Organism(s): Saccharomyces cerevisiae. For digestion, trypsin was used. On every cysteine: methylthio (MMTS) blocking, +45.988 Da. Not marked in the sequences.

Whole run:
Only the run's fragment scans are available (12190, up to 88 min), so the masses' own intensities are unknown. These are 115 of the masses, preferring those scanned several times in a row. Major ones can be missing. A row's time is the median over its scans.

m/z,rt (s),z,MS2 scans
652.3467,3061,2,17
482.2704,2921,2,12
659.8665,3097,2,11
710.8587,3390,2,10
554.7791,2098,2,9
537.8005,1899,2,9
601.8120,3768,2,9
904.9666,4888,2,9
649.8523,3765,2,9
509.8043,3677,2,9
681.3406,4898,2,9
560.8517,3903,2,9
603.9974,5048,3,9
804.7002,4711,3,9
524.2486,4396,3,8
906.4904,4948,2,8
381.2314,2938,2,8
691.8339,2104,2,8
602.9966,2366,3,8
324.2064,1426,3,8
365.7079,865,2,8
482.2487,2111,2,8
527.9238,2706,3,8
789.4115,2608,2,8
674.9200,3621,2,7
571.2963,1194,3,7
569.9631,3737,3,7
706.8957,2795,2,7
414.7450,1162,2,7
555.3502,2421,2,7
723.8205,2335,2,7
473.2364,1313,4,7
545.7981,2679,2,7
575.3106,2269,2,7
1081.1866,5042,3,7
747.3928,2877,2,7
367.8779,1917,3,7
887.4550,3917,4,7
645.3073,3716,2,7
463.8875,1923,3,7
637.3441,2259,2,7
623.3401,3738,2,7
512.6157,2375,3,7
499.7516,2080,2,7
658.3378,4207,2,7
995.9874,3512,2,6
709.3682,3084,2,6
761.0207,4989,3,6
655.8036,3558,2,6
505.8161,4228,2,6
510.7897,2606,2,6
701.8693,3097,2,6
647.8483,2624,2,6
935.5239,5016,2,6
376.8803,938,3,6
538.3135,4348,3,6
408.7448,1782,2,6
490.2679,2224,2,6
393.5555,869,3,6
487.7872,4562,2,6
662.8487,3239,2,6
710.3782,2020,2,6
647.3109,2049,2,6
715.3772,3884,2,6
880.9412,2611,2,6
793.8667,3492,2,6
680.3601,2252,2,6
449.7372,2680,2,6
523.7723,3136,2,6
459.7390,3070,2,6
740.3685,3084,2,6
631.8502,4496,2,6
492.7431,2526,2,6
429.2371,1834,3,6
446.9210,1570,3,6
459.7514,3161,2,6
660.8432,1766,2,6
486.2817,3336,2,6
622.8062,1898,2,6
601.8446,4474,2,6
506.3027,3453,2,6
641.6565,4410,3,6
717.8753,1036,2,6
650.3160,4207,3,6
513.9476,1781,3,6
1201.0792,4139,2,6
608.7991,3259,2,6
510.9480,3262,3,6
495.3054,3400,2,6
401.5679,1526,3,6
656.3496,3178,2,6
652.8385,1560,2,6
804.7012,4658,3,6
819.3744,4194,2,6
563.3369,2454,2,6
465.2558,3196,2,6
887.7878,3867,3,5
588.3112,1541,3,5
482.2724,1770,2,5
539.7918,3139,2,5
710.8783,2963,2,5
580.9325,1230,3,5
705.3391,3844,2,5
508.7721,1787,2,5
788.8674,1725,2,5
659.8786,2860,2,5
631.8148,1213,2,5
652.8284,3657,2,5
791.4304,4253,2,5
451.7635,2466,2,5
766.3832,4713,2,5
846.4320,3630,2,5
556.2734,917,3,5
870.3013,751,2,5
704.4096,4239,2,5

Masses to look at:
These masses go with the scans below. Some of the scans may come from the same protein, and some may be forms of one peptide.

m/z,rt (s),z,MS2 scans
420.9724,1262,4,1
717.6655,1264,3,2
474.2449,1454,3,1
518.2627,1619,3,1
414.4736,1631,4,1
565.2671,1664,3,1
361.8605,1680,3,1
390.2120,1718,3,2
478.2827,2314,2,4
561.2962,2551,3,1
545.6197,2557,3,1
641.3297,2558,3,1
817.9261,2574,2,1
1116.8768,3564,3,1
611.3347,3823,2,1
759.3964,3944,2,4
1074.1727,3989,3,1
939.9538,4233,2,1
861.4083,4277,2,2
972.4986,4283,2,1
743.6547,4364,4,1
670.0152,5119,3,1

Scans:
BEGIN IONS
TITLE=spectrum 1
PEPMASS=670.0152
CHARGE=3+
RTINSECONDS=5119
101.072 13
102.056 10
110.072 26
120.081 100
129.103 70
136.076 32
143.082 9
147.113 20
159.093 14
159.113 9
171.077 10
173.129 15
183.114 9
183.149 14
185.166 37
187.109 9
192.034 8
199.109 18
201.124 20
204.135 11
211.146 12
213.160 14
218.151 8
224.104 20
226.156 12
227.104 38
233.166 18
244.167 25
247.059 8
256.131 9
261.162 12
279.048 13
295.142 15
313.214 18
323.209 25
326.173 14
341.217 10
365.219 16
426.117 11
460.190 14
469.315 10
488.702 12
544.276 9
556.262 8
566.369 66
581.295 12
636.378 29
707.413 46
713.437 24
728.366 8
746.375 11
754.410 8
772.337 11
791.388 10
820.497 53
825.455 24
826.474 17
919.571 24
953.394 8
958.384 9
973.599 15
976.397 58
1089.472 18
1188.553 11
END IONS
Candidate sequences:
* LPTEDSEM[Oxidation]GLVLASALFAK (confident, 99%)
From: NADH-cytochrome b5 reductase 2 (MCR1, P36060)
Fragment assignments: 120.081 -> immonium F, 129.103 -> y1-H2O, 976.397 -> b9, 820.497 -> y8, 707.413 -> y7, 636.378 -> y6, 919.571 -> y9, 147.113 -> y1, 201.124 -> y2-NH3, 1089.472 -> b10, 365.219 -> y3, 183.149 -> a2, 211.146 -> b2, 772.337 -> b7, 1188.553 -> b11, 102.056 -> immonium E, 183.114 -> y3^2, 958.384 -> b9-H2O, 218.151 -> y2, 556.262 -> b5

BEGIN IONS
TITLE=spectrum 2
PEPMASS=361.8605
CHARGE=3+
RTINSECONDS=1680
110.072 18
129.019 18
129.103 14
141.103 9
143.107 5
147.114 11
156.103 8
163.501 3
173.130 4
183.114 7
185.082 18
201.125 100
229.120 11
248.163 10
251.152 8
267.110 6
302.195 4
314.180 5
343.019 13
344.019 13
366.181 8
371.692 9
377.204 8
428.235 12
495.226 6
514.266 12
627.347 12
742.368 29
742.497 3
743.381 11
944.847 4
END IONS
Candidate sequences:
* DIIDIHETK (confident, 99%)
From: Long-chain-fatty-acid--CoA ligase 4 (FAA4, P47912)
Fragment assignments: 201.125 -> a2, 742.368 -> y6, 110.072 -> immonium H, 129.103 -> y1-H2O, 514.266 -> y4, 428.235 -> y7^2, 627.347 -> y5, 229.120 -> b2, 147.114 -> y1, 248.163 -> y2, 371.692 -> y6^2, 251.152 -> internal IH, 377.204 -> y3, 366.181 -> internal DIH, 267.110 -> internal HE, 495.226 -> internal DIHE, 314.180 -> y5^2

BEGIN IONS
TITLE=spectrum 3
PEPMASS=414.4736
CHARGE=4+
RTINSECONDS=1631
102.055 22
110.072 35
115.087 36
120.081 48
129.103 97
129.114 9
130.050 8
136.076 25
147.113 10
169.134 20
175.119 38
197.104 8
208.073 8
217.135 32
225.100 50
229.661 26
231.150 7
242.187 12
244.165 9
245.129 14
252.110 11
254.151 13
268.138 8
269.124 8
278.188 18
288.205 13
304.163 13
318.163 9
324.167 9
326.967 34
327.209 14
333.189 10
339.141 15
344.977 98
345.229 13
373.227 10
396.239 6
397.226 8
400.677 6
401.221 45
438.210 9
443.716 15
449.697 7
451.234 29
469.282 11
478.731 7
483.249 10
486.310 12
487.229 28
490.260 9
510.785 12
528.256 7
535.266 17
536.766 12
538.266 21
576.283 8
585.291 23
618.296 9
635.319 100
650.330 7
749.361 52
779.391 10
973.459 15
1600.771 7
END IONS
Candidate sequences:
* LKPFPVSHNPSFER (confident, 99%)
From: UDP-N-acetylglucosamine transferase subunit ALG13 (ALG13, P53178)
Fragment assignments: 635.319 -> y5, 749.361 -> y6, 120.081 -> immonium F, 175.119 -> y1, 110.072 -> immonium H, 451.234 -> y3, 487.229 -> y8^2, 585.291 -> y10^2, 102.055 -> immonium E, 538.266 -> y4, 535.266 -> internal PVSHN, 339.141 -> internal SHN, 443.716 -> y7^2, 973.459 -> y8, 304.163 -> y2, 536.766 -> y9^2, 510.785 -> b9^2, 486.310 -> b4, 242.187 -> b2, 469.282 -> b4-NH3, 373.227 -> internal KPF, 318.163 -> y5^2, 438.210 -> internal VSHN, 324.167 -> internal VSH, 129.114 -> immonium R, 618.296 -> y5-NH3, 576.283 -> y10-H2O^2, 528.256 -> y9-NH3^2

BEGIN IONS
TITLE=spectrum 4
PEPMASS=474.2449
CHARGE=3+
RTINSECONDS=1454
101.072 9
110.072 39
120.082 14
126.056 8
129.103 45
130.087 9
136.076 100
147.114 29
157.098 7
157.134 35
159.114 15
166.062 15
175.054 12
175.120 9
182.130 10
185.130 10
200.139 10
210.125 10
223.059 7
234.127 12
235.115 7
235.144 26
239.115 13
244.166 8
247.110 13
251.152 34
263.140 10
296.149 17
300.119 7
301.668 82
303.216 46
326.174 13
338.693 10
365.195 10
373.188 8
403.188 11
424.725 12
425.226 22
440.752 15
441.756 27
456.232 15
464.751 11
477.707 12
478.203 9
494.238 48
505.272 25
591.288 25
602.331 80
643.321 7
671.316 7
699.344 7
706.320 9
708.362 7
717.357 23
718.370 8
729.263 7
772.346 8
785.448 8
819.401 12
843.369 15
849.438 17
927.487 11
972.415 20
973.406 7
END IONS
Candidate sequences:
* IHNEPIDPSDKR (confident, 99%)
From: Long-chain-fatty-acid--CoA ligase 4 (FAA4, P47912)
Fragment assignments: 301.668 -> y5^2, 602.331 -> y5, 494.238 -> b4, 303.216 -> y2, 110.072 -> immonium H, 251.152 -> b2, 591.288 -> b5, 505.272 -> y4, 717.357 -> y6, 296.149 -> b5^2, 326.174 -> internal PID, 819.401 -> b7, 927.487 -> y8, 365.195 -> b3, 175.120 -> y1, 478.203 -> internal HNEP, 300.119 -> internal DPS, 699.344 -> y6-H2O

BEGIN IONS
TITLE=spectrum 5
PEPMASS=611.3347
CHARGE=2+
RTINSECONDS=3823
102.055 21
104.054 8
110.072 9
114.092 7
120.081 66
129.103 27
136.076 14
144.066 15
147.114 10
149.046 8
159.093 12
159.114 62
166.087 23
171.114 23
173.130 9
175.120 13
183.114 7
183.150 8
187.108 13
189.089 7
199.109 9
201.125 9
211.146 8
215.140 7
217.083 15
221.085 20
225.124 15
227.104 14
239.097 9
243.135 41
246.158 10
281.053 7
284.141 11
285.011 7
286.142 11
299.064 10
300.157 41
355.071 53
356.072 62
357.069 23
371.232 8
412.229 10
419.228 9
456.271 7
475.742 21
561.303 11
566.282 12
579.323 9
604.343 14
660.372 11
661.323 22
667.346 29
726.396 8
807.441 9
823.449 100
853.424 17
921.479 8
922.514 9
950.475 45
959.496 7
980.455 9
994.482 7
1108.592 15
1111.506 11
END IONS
Candidate sequences:
* IGEVPFTFGVR (confident, 99%)
From: Dolichol-phosphate mannosyltransferase (DPM1, P14020)
Fragment assignments: 823.449 -> y7, 120.081 -> immonium F, 300.157 -> b3, 171.114 -> b2, 102.055 -> immonium E, 1108.592 -> y10, 175.120 -> y1, 286.142 -> internal GEV, 412.229 -> y7^2, 922.514 -> y8, 579.323 -> y5, 726.396 -> y6

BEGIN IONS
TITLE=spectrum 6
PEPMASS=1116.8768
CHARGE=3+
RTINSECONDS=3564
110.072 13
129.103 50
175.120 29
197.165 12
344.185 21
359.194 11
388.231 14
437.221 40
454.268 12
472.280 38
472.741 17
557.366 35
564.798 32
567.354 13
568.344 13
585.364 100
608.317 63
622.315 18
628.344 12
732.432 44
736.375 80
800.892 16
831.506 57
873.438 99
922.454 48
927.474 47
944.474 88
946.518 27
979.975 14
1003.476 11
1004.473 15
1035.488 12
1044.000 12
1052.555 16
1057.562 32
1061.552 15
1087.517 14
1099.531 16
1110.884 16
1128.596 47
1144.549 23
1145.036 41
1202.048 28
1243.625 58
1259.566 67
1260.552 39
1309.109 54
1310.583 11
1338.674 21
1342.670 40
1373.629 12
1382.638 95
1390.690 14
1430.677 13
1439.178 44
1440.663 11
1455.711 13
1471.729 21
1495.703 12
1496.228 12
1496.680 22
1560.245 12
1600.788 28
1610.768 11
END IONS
Candidate sequences:
* KTELIFVDDNSQDGSVEEVDALAHQGYNVR (probable, 90%)
From: Dolichol-phosphate mannosyltransferase (DPM1, P14020)
Fragment assignments: 585.364 -> b5, 873.438 -> y7, 1382.638 -> y25^2, 944.474 -> y8, 736.375 -> y6, 1259.566 -> y23^2, 608.317 -> y5, 1243.625 -> y11, 831.506 -> b7, 1309.109 -> y24^2, 922.454 -> y17^2, 1128.596 -> y10, 1439.178 -> y26^2, 732.432 -> b6, 437.221 -> y7^2, 472.280 -> b4, 557.366 -> a5, 564.798 -> y10^2, 1057.562 -> y9, 175.120 -> y1, 1202.048 -> y22^2, 1600.788 -> y14, 946.518 -> b8, 1144.549 -> y21^2, 344.185 -> internal TEL, 1471.729 -> y13, 622.315 -> y11^2, 472.741 -> y8^2, 1110.884 -> precursor-H2O^3, 800.892 -> y14^2, 1061.552 -> b9, 1390.690 -> b12, 1087.517 -> y20^2, 388.231 -> y3, 979.975 -> y18^2, 567.354 -> b5-H2O, 110.072 -> immonium H, 568.344 -> b5-NH3, 1430.677 -> y26-NH3^2, 1035.488 -> y19-NH3^2, 1495.703 -> y27^2, 1373.629 -> y25-H2O^2, 1560.245 -> y28^2, 1044.000 -> y19^2, 454.268 -> b4-H2O, 359.194 -> b3, 1610.768 -> y29^2

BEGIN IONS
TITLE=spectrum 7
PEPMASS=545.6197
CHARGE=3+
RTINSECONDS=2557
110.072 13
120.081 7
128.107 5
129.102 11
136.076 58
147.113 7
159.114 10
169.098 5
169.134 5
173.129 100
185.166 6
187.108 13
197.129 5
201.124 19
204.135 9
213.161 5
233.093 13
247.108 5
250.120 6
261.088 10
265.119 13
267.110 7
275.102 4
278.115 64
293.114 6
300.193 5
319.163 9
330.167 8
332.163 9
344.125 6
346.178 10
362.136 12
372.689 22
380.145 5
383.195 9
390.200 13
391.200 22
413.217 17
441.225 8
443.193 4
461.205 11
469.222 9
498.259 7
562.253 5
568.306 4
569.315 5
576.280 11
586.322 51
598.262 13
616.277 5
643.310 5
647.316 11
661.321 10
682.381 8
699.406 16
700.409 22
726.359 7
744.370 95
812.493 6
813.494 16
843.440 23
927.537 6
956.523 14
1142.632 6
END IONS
Candidate sequences:
* SIEYSVIVPAYHEK (confident, 99%)
From: Dolichol-phosphate mannosyltransferase (DPM1, P14020)
Fragment assignments: 173.129 -> a2, 744.370 -> y6, 136.076 -> immonium Y, 843.440 -> y7, 372.689 -> y6^2, 201.124 -> b2, 413.217 -> y3, 956.523 -> y8, 110.072 -> immonium H, 265.119 -> internal EY-CO, 187.108 -> internal SV, 598.262 -> internal PAYHE, 362.136 -> internal EYS-H2O, 647.316 -> y5, 576.280 -> y4, 129.102 -> y1-H2O, 661.321 -> b6-H2O, 159.114 -> internal SV-CO, 332.163 -> internal PAY, 469.222 -> internal PAYH, 330.167 -> b3, 726.359 -> y6-H2O, 147.113 -> y1, 267.110 -> internal HE, 185.166 -> internal VI-CO, 293.114 -> internal EY, 1142.632 -> y10, 213.161 -> internal VI, 300.193 -> internal SVI, 562.253 -> b5-H2O, 197.129 -> internal VP, 169.134 -> internal VP-CO, 169.098 -> internal PA, 380.145 -> internal EYS, 275.102 -> internal EY-H2O

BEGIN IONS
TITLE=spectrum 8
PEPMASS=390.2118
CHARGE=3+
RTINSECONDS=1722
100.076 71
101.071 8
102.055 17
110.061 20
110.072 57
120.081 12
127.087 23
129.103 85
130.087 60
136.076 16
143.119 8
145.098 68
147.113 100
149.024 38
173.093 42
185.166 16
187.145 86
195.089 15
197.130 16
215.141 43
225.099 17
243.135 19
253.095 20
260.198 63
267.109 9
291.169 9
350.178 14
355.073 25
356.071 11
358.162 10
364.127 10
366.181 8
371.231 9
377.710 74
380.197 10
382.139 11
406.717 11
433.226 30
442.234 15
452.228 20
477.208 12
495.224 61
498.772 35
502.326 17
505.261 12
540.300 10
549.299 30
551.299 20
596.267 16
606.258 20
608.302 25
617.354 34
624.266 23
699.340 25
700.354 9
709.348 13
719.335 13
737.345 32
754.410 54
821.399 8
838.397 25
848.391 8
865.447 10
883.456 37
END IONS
Candidate sequences:
* ATLEHDLEIK (confident, 99%)
From: 2-hydroxy-palmitic acid dioxygenase MPO1 (MPO1, P25338)
Fragment assignments: 147.113 -> y1, 187.145 -> internal TL-CO, 129.103 -> y1-H2O, 377.710 -> y6^2, 145.098 -> a2, 260.198 -> y2, 495.224 -> internal LEHD, 130.087 -> y1-NH3, 110.072 -> immonium H, 754.410 -> y6, 215.141 -> internal TL, 173.093 -> b2, 883.456 -> y7, 498.772 -> y8^2, 617.354 -> y5, 433.226 -> y7-H2O^2, 549.299 -> y9^2, 253.095 -> internal HD, 243.135 -> internal LE, 502.326 -> y4, 225.099 -> internal HD-CO, 102.055 -> immonium E, 197.130 -> internal TL-H2O, 442.234 -> y7^2, 382.139 -> internal EHD, 380.197 -> internal LEH, 358.162 -> internal DLE, 865.447 -> y7-H2O, 364.127 -> internal EHD-H2O, 371.231 -> y3-H2O, 267.109 -> internal EH, 366.181 -> internal HDL

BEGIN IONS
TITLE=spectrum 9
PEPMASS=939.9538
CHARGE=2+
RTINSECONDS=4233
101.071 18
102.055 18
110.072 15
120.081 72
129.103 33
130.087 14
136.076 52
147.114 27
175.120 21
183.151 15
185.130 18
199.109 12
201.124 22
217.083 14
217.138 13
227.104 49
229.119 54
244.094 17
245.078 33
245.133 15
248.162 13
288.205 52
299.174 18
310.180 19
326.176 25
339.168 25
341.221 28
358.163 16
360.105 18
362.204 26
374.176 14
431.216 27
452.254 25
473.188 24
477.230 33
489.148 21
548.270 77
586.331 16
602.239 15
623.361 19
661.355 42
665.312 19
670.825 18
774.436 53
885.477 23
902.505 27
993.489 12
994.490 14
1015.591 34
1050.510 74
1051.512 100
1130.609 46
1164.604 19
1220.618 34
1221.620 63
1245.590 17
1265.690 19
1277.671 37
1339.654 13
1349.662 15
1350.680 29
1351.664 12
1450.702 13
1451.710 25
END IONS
Candidate sequences:
* LDEDEFDLQLIADNTK (confident, 99%)
From: Outer mitochondrial transmembrane helix translocase (MSP1, P28737)
Fragment assignments: 548.270 -> y5, 120.081 -> immonium F, 229.119 -> b2, 774.436 -> y7, 1130.609 -> y10, 661.355 -> y6, 1277.671 -> y11, 1015.591 -> y9, 477.230 -> y4, 129.103 -> y1-H2O, 147.114 -> y1, 902.505 -> y8, 362.204 -> y3, 473.188 -> b4, 885.477 -> y8-NH3, 201.124 -> a2, 489.148 -> internal DEDE, 101.071 -> immonium Q, 360.105 -> internal DED, 102.055 -> immonium E, 358.163 -> b3, 602.239 -> b5, 130.087 -> y1-NH3, 248.162 -> y2
Another precursor seems to contribute: IANETEGIGSQIMMDLR/2 at m/z 939.46, with 175.120 -> y1, 185.130 -> b2, 288.205 -> y2, 299.174 -> b3, 665.312 -> y5, 993.489 -> y8, 1050.510 -> y9, 1220.618 -> y11, 1349.662 -> y12, 1450.702 -> y13

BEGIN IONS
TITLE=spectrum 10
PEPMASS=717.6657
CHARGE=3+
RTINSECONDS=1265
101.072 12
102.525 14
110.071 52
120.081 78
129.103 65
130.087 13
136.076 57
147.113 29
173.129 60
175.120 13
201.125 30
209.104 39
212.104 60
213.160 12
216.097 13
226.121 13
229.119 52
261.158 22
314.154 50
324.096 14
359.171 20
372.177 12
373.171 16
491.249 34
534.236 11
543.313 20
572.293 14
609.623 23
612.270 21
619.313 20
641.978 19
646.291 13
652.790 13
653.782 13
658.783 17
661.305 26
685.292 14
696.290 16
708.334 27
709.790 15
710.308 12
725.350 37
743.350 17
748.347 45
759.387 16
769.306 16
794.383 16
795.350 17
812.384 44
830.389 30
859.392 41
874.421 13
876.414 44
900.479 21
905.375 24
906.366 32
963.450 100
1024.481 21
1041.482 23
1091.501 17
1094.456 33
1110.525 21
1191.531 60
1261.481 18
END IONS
Candidate sequences:
* EENKELSPNFSQEQTENK (confident, 99%)
From: ULP1-interacting protein 4 (UIP4, Q08926)
Fragment assignments: 963.450 -> y8, 120.081 -> immonium F, 129.103 -> y1-H2O, 748.347 -> y6, 812.384 -> b7-H2O, 876.414 -> y7, 859.392 -> y7-NH3, 725.350 -> b6-H2O, 491.249 -> y4, 830.389 -> b7, 147.113 -> y1, 661.305 -> y11^2, 1041.482 -> b9, 261.158 -> y2, 1110.525 -> y9, 612.270 -> b5-H2O, 619.313 -> y5, 359.171 -> internal PNF, 743.350 -> b6, 373.171 -> y3-NH3, 130.087 -> y1-NH3, 652.790 -> y11-NH3^2, 101.072 -> immonium Q, 372.177 -> b6^2

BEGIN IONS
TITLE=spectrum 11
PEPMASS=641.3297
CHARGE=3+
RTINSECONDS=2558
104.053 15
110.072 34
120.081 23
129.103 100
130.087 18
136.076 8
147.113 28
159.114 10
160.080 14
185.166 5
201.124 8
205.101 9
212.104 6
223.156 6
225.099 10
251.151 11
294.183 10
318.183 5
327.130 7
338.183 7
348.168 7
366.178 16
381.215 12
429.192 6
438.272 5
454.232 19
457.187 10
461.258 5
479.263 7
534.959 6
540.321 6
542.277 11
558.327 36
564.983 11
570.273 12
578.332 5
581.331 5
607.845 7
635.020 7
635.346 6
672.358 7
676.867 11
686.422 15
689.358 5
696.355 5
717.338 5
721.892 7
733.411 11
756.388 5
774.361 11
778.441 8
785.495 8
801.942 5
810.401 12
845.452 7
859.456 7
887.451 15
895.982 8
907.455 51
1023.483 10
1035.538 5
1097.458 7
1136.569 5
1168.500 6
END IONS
Candidate sequences:
* MTSHLFGLKPNDTVSFK (confident, 99%)
From: NADH-cytochrome b5 reductase 2 (MCR1, P36060)
Fragment assignments: 129.103 -> y1-H2O, 907.455 -> y8, 110.072 -> immonium H, 147.113 -> y1, 120.081 -> immonium F, 454.232 -> y8^2, 130.087 -> y1-NH3, 887.451 -> b8, 104.053 -> immonium M, 570.273 -> b5, 810.401 -> y7, 381.215 -> y3, 676.867 -> y12^2, 542.277 -> a5, 733.411 -> y13^2, 251.151 -> internal HL, 774.361 -> b7, 294.183 -> y2, 457.187 -> b4, 225.099 -> internal SH, 205.101 -> a2, 895.982 -> y16^2, 201.124 -> internal TV, 338.183 -> internal SHL, 845.452 -> y15^2, 859.456 -> a8, 327.130 -> internal PND, 534.959 -> y14^3, 212.104 -> internal PN, 429.192 -> a4, 223.156 -> internal HL-CO, 581.331 -> y5, 717.338 -> b6, 318.183 -> internal LFG, 801.942 -> y14^2, 1035.538 -> y9, 696.355 -> y6

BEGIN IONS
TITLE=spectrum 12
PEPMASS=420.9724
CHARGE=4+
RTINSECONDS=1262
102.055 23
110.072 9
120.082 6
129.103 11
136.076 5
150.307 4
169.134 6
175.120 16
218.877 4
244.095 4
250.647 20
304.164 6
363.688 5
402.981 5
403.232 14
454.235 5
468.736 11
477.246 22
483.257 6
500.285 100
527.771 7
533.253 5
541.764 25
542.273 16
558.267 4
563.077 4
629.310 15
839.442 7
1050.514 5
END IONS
Candidate sequences:
* KYEHAPLNEVPVER (confident, 99%)
From: ULP1-interacting protein 4 (UIP4, Q08926)
Fragment assignments: 500.285 -> y4, 541.764 -> b9^2, 102.055 -> immonium E, 477.246 -> b8^2, 250.647 -> y4^2, 175.120 -> y1, 629.310 -> b5, 403.232 -> y3, 468.736 -> b8-NH3^2, 110.072 -> immonium H, 839.442 -> b7, 483.257 -> y4-NH3, 304.164 -> y2, 454.235 -> internal PLNE, 136.076 -> immonium Y, 363.688 -> b6^2, 533.253 -> b9-NH3^2, 244.095 -> internal NE, 558.267 -> b4

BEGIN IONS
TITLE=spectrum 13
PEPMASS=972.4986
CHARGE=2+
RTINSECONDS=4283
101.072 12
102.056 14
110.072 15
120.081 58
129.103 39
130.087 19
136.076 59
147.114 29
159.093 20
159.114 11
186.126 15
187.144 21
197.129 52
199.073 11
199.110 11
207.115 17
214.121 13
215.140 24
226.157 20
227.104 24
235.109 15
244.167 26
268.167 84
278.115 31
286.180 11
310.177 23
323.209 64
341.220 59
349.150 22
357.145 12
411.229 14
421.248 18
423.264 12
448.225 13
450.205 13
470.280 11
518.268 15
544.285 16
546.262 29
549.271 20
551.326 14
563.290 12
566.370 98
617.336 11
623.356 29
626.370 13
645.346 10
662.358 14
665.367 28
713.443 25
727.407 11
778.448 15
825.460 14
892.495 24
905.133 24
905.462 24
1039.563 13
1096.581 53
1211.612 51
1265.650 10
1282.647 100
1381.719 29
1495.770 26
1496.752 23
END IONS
Candidate sequences:
* ITAYNVADGFNLNQLYK (confident, 99%)
From: Sporulation protein RMD8 (RMD8, P43620)
Fragment assignments: 1282.647 -> y11, 268.167 -> b3-H2O, 136.076 -> immonium Y, 120.081 -> immonium F, 1096.581 -> y9, 197.129 -> b2-H2O, 1211.612 -> y10, 129.103 -> y1-H2O, 278.115 -> internal YN, 1381.719 -> y12, 147.114 -> y1, 546.262 -> b5-NH3, 665.367 -> y5, 1495.770 -> y13, 892.495 -> y7, 215.140 -> b2, 310.177 -> y2, 349.150 -> internal AYN, 187.144 -> a2, 130.087 -> y1-NH3, 207.115 -> internal AY-CO, 235.109 -> internal AY, 778.448 -> y6, 186.126 -> internal NV-CO, 662.358 -> b6, 551.326 -> y4, 214.121 -> internal NV, 1039.563 -> y8, 448.225 -> internal AYNV, 563.290 -> b5, 101.072 -> immonium Q, 423.264 -> y3, 286.180 -> b3

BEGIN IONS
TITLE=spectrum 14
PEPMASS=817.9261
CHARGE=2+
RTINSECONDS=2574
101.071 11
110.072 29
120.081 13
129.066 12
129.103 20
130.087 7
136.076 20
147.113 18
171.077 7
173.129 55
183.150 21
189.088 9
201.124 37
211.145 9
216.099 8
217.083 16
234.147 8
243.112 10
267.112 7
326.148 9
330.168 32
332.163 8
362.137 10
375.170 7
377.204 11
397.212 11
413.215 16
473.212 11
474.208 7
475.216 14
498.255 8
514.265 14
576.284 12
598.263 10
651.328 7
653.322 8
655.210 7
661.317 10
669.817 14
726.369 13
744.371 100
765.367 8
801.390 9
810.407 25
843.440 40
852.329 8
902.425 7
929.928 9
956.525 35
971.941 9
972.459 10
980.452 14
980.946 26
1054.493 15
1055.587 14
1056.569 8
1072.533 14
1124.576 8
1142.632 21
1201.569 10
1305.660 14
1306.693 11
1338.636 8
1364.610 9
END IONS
The same neutral mass as scan 7, at another charge and at about the same time. The peaks in common include that scan's b3, y1, y3, y4, y6, y7, y8 and y10.
Candidate sequences:
* SIEYSVIVPAYHEK (confident, 99%)
From: Dolichol-phosphate mannosyltransferase (DPM1, P14020)
Fragment assignments: 744.371 -> y6, 173.129 -> a2, 843.440 -> y7, 201.124 -> b2, 956.525 -> y8, 330.168 -> b3, 110.072 -> immonium H, 1142.632 -> y10, 129.103 -> y1-H2O, 136.076 -> immonium Y, 147.113 -> y1, 413.215 -> y3, 1055.587 -> y9, 475.216 -> b4-H2O, 576.284 -> y4, 661.317 -> b6-H2O, 598.263 -> internal PAYHE, 332.163 -> internal PAY, 130.087 -> y1-NH3, 267.112 -> internal HE

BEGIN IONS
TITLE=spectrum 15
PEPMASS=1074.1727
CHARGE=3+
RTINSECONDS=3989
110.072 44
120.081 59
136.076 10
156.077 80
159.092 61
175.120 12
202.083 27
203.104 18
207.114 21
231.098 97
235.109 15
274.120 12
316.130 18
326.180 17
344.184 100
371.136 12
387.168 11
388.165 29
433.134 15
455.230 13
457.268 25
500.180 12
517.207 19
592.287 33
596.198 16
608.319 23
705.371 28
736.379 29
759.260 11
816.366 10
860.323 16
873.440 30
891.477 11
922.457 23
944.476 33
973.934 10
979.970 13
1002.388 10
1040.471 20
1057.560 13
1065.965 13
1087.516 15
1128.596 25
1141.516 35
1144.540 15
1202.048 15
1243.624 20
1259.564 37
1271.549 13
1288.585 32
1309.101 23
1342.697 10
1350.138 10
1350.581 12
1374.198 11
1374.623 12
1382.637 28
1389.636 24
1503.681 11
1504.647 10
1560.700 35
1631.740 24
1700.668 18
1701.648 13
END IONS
Against scan 6, the neutral mass is about 128.11 Da lighter. Recurring here: scan 6's y17^2, y18^2, y20^2, y21^2, y22^2, y23^2, y24^2 and y25^2.
Candidate sequences:
* TELIFVDDNSQDGSVEEVDALAHQGYNVR (confident, 99%)
From: Dolichol-phosphate mannosyltransferase (DPM1, P14020)
Fragment assignments: 344.184 -> b3, 231.098 -> b2, 120.081 -> immonium F, 110.072 -> immonium H, 1259.564 -> y23^2, 944.476 -> y8, 873.440 -> y7, 736.379 -> y6, 1382.637 -> y25^2, 202.083 -> internal NS, 1128.596 -> y10, 457.268 -> b4, 922.457 -> y17^2, 608.319 -> y5, 1309.101 -> y24^2, 1243.624 -> y11, 203.104 -> a2, 1202.048 -> y22^2, 1087.516 -> y20^2, 1144.540 -> y21^2, 979.970 -> y18^2, 1057.560 -> y9, 175.120 -> y1, 1503.681 -> b14-H2O, 1342.697 -> y12, 136.076 -> immonium Y, 1504.647 -> b14-NH3

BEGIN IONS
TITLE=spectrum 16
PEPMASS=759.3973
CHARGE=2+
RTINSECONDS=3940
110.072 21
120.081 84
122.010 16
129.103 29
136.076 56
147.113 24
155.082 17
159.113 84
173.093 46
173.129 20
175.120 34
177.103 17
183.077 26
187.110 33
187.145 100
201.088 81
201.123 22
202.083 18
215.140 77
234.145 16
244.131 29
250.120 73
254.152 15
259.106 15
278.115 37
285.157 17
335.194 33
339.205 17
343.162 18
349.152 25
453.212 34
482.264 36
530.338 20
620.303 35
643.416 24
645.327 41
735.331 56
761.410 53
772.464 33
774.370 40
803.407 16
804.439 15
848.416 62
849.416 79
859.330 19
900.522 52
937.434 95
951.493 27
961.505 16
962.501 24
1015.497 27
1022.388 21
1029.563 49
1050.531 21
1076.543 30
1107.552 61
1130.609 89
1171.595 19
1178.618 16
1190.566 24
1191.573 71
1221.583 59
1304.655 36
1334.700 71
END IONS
Candidate sequences:
* TLIDNLIDTSEQR (confident, 99%)
From: Sporulation protein RMD8 (RMD8, P43620)
Fragment assignments: 187.145 -> a2, 215.140 -> b2, 848.416 -> y7, 735.331 -> y6, 620.303 -> y5, 175.120 -> y1, 1190.566 -> y10, 961.505 -> y8

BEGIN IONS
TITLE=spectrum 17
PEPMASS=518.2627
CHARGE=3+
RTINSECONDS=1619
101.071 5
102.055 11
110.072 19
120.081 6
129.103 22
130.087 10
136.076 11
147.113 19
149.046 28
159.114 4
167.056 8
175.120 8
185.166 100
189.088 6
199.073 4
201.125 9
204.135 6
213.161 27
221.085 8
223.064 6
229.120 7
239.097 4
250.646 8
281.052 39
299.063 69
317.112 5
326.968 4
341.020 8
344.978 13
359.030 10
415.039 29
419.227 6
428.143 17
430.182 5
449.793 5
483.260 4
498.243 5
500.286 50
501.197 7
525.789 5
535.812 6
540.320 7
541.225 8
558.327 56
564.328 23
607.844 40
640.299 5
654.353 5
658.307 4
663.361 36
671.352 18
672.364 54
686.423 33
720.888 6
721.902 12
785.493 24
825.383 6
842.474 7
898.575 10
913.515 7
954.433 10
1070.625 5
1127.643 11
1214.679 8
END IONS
Relative to scan 12, this peptide measures about 128.09 Da lighter. The peaks in common include scan 12's y1, y4 and y4^2.
Candidate sequences:
* YEHAPLNEVPVER (probable, 90%)
From: ULP1-interacting protein 4 (UIP4, Q08926)
Fragment assignments: 500.286 -> y4, 110.072 -> immonium H, 136.076 -> immonium Y, 102.055 -> immonium E, 954.433 -> b8, 175.120 -> y1, 250.646 -> y4^2, 825.383 -> b7, 483.260 -> y4-NH3

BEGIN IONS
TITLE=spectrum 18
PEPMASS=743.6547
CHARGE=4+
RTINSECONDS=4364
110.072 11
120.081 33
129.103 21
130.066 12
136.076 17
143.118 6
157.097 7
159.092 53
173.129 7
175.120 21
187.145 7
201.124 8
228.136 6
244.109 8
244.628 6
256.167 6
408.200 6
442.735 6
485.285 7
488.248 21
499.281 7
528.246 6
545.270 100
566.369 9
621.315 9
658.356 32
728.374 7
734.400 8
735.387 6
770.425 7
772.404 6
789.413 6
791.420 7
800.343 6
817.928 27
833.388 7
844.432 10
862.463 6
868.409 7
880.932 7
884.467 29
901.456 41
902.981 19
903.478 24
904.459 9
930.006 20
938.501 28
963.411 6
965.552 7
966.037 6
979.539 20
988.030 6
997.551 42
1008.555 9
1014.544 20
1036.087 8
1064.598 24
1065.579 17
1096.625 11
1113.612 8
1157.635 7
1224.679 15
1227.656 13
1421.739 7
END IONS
Candidate sequences:
* GVVLTHYNIVAGIGGVGHNVIGWIGPTDR (confident, 99%)
From: Long-chain-fatty-acid--CoA ligase 4 (FAA4, P47912)
Fragment assignments: 545.270 -> y5, 159.092 -> immonium W, 997.551 -> b9, 901.456 -> y8, 658.356 -> y6, 884.467 -> b8, 938.501 -> y19^2, 817.928 -> y16^2, 903.478 -> y18^2 isotope, 1064.598 -> b22^2, 175.120 -> y1, 129.103 -> a2, 488.248 -> y4, 930.006 -> b19^2, 1014.544 -> y9, 979.539 -> b20^2, 902.981 -> y18^2, 136.076 -> immonium Y, 1224.679 -> b12, 1227.656 -> y11, 1096.625 -> b10, 110.072 -> immonium H, 844.432 -> y7, 244.109 -> internal GW, 1036.087 -> b21^2, 1113.612 -> y10, 157.097 -> b2, 499.281 -> b9^2, 1157.635 -> b23^2, 770.425 -> b7, 1421.739 -> y13, 244.628 -> y4^2, 789.413 -> y15^2, 256.167 -> b3, 988.030 -> y20^2, 408.200 -> internal VGHN, 528.246 -> y5-NH3, 228.136 -> internal NI, 442.735 -> b8^2

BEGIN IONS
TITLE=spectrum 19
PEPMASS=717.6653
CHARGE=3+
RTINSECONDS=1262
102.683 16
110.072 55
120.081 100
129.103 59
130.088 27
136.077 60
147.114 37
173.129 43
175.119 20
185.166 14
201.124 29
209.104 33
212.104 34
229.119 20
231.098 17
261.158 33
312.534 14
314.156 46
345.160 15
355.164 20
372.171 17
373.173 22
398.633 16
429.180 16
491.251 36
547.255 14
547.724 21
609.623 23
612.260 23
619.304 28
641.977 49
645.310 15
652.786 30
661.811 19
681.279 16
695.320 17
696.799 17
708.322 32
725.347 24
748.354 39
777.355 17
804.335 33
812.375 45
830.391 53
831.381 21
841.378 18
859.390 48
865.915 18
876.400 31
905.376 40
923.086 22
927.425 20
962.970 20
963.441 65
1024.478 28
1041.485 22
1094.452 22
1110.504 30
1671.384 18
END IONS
The same precursor as scan 10 and at about the same time. Recurring here: scan 10's y1, y2, y4, y5, y6, y7, y8 and y9.
Candidate sequences:
* EENKELSPNFSQEQTENK (confident, 99%)
From: ULP1-interacting protein 4 (UIP4, Q08926)
Fragment assignments: 120.081 -> immonium F, 963.441 -> y8, 129.103 -> y1-H2O, 830.391 -> b7, 859.390 -> y7-NH3, 812.375 -> b7-H2O, 173.129 -> internal LS-CO, 748.354 -> y6, 147.114 -> y1, 491.251 -> y4, 212.104 -> internal PN, 261.158 -> y2, 876.400 -> y7, 1110.504 -> y9, 652.786 -> y11-NH3^2, 201.124 -> internal LS, 619.304 -> y5, 1024.478 -> b9-NH3, 130.088 -> y1-NH3, 725.347 -> b6-H2O, 612.260 -> b5-H2O, 1041.485 -> b9, 373.173 -> y3-NH3, 927.425 -> b8, 231.098 -> a2

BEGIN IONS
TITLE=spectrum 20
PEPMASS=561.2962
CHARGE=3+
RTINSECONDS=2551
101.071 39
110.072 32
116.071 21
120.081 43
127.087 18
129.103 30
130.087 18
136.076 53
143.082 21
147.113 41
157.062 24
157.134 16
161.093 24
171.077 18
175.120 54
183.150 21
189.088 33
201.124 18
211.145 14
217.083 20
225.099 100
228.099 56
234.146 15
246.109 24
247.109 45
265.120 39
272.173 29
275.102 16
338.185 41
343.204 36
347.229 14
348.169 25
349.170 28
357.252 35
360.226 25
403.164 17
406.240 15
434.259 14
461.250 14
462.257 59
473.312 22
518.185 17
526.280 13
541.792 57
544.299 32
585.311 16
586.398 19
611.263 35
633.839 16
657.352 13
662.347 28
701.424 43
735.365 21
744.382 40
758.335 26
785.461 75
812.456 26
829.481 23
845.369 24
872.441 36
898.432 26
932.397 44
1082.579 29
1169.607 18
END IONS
Candidate sequences:
* SSAIGPSPLQSFTHPR (confident, 99%)
From: Sporulation protein RMD8 (RMD8, P43620)
Fragment assignments: 541.792 -> y9^2, 228.099 -> b3-H2O, 175.120 -> y1, 120.081 -> immonium F, 744.382 -> y6, 101.071 -> immonium Q, 872.441 -> y7, 110.072 -> immonium H, 1082.579 -> y9, 272.173 -> y2, 662.347 -> y12^2, 246.109 -> b3, 157.062 -> b2-H2O, 1169.607 -> y10, 585.311 -> y10^2, 633.839 -> y11^2, 657.352 -> y5

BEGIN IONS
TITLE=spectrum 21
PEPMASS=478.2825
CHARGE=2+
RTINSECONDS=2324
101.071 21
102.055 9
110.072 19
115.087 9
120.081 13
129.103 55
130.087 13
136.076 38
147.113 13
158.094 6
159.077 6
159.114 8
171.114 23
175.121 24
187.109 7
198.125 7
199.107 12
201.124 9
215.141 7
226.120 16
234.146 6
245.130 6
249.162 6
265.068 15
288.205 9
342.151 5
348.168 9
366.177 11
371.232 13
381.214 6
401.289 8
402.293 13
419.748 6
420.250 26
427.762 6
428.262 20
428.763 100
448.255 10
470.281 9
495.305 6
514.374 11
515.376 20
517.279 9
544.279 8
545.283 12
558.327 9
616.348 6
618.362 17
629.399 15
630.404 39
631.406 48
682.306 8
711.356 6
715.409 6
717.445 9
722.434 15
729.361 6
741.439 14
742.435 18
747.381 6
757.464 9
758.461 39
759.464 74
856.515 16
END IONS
Candidate sequences:
* TPQDILLR (probable, 90%)
From: NADH-cytochrome b5 reductase 2 (MCR1, P36060)
Fragment assignments: 175.121 -> y1, 171.114 -> a2, 101.071 -> immonium Q, 629.399 -> y5, 199.107 -> b2, 514.374 -> y4, 757.464 -> y6, 288.205 -> y2, 401.289 -> y3, 427.762 -> y7^2, 158.094 -> y1-NH3

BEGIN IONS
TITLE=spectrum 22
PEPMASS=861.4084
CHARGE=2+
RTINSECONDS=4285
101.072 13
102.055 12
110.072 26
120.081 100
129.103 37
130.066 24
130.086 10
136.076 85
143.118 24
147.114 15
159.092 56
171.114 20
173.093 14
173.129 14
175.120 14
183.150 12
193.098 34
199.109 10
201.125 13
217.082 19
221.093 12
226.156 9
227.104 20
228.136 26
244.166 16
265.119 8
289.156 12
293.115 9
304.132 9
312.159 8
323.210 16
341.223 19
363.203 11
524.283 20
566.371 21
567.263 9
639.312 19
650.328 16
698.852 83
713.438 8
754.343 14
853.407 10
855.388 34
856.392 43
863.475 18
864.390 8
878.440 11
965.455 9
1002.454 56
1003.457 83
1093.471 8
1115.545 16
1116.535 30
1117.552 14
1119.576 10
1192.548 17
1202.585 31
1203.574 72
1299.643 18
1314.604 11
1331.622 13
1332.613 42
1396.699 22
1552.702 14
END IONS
Candidate sequences:
* GLGYESLFTDDTTFR (confident, 99%)
From: Protein PBN1 (PBN1, P25580)
Fragment assignments: 120.081 -> immonium F, 136.076 -> immonium Y, 1002.454 -> y8, 855.388 -> y7, 1202.585 -> y10, 228.136 -> b3, 143.118 -> a2, 171.114 -> b2, 524.283 -> y4, 639.312 -> y5, 1115.545 -> y9, 175.120 -> y1, 754.343 -> y6, 1331.622 -> y11, 102.055 -> immonium E, 1314.604 -> y11-NH3

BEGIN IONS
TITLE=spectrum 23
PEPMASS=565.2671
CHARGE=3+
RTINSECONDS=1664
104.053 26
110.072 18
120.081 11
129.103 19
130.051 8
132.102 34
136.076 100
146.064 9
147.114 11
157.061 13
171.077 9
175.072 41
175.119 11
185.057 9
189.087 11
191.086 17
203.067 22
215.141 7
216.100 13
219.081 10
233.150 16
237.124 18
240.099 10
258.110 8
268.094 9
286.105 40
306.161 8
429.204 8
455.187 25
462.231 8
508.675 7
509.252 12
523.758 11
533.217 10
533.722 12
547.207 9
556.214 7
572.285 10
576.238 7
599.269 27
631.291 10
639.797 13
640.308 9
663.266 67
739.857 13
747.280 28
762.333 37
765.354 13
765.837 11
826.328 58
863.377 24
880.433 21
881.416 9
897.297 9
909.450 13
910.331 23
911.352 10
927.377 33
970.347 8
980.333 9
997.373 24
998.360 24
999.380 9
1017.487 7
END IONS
Candidate sequences:
* TNTVFNHGSSTIEMR (probable, 90%)
From: Palmitoyltransferase PFA4 (PFA4, Q12006)
Fragment assignments: 104.053 -> immonium M, 863.377 -> y8-NH3, 880.433 -> y8, 110.072 -> immonium H, 216.100 -> b2, 639.797 -> y11^2, 739.857 -> y13^2, 509.252 -> y9^2, 120.081 -> immonium F, 175.119 -> y1, 631.291 -> y11-NH3^2, 306.161 -> y2, 1017.487 -> y9

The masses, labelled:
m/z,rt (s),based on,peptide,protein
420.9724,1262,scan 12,KYEHAPLNEVPVER,UIP4
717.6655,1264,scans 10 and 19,EENKELSPNFSQEQTENK,UIP4
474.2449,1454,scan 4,IHNEPIDPSDKR,FAA4
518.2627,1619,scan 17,YEHAPLNEVPVER,UIP4
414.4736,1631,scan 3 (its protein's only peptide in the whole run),LKPFPVSHNPSFER,ALG13 (rests on one peptide)
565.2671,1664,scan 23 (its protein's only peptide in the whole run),TNTVFNHGSSTIEMR,PFA4 (rests on one peptide)
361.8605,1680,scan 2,DIIDIHETK,FAA4
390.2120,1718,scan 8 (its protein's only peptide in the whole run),ATLEHDLEIK,MPO1 (rests on one peptide)
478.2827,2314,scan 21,TPQDILLR,MCR1
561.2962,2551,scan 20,SSAIGPSPLQSFTHPR,RMD8
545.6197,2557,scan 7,SIEYSVIVPAYHEK,DPM1
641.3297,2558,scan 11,MTSHLFGLKPNDTVSFK,MCR1
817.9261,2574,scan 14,SIEYSVIVPAYHEK,DPM1
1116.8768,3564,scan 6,KTELIFVDDNSQDGSVEEVDALAHQGYNVR,DPM1
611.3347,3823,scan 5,IGEVPFTFGVR,DPM1
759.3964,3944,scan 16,TLIDNLIDTSEQR,RMD8
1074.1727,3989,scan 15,TELIFVDDNSQDGSVEEVDALAHQGYNVR,DPM1
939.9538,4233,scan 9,LDEDEFDLQLIADNTK,MSP1
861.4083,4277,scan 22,GLGYESLFTDDTTFR,PBN1
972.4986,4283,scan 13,ITAYNVADGFNLNQLYK,RMD8
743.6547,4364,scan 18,GVVLTHYNIVAGIGGVGHNVIGWIGPTDR,FAA4
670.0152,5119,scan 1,LPTEDSEM[Oxidation]GLVLASALFAK,MCR1

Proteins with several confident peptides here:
- Scans 1, 11 and 21: 3 peptides of NADH-cytochrome b5 reductase 2 (MCR1, P36060). These scans cover residues 75-93, 130-146 and 199-206 of its 302 residues.
- Scans 2, 4 and 18: 3 peptides of Long-chain-fatty-acid--CoA ligase 4 (FAA4, P47912). These scans cover residues 63-71, 201-212 and 279-307 of its 694 residues.
- Scans 5, 6, 7, 14 and 15: 4 peptides of Dolichol-phosphate mannosyltransferase (DPM1, P14020). These scans cover residues 2-15, 36-65 and 202-212 of its 267 residues.
- Scans 10, 12, 17 and 19: 3 peptides of ULP1-interacting protein 4 (UIP4, Q08926). These scans cover residues 162-175 and 179-196 of its 304 residues.
- Scans 13, 16 and 20: 3 peptides of Sporulation protein RMD8 (RMD8, P43620). These scans cover residues 60-75, 191-207 and 254-266 of its 662 residues.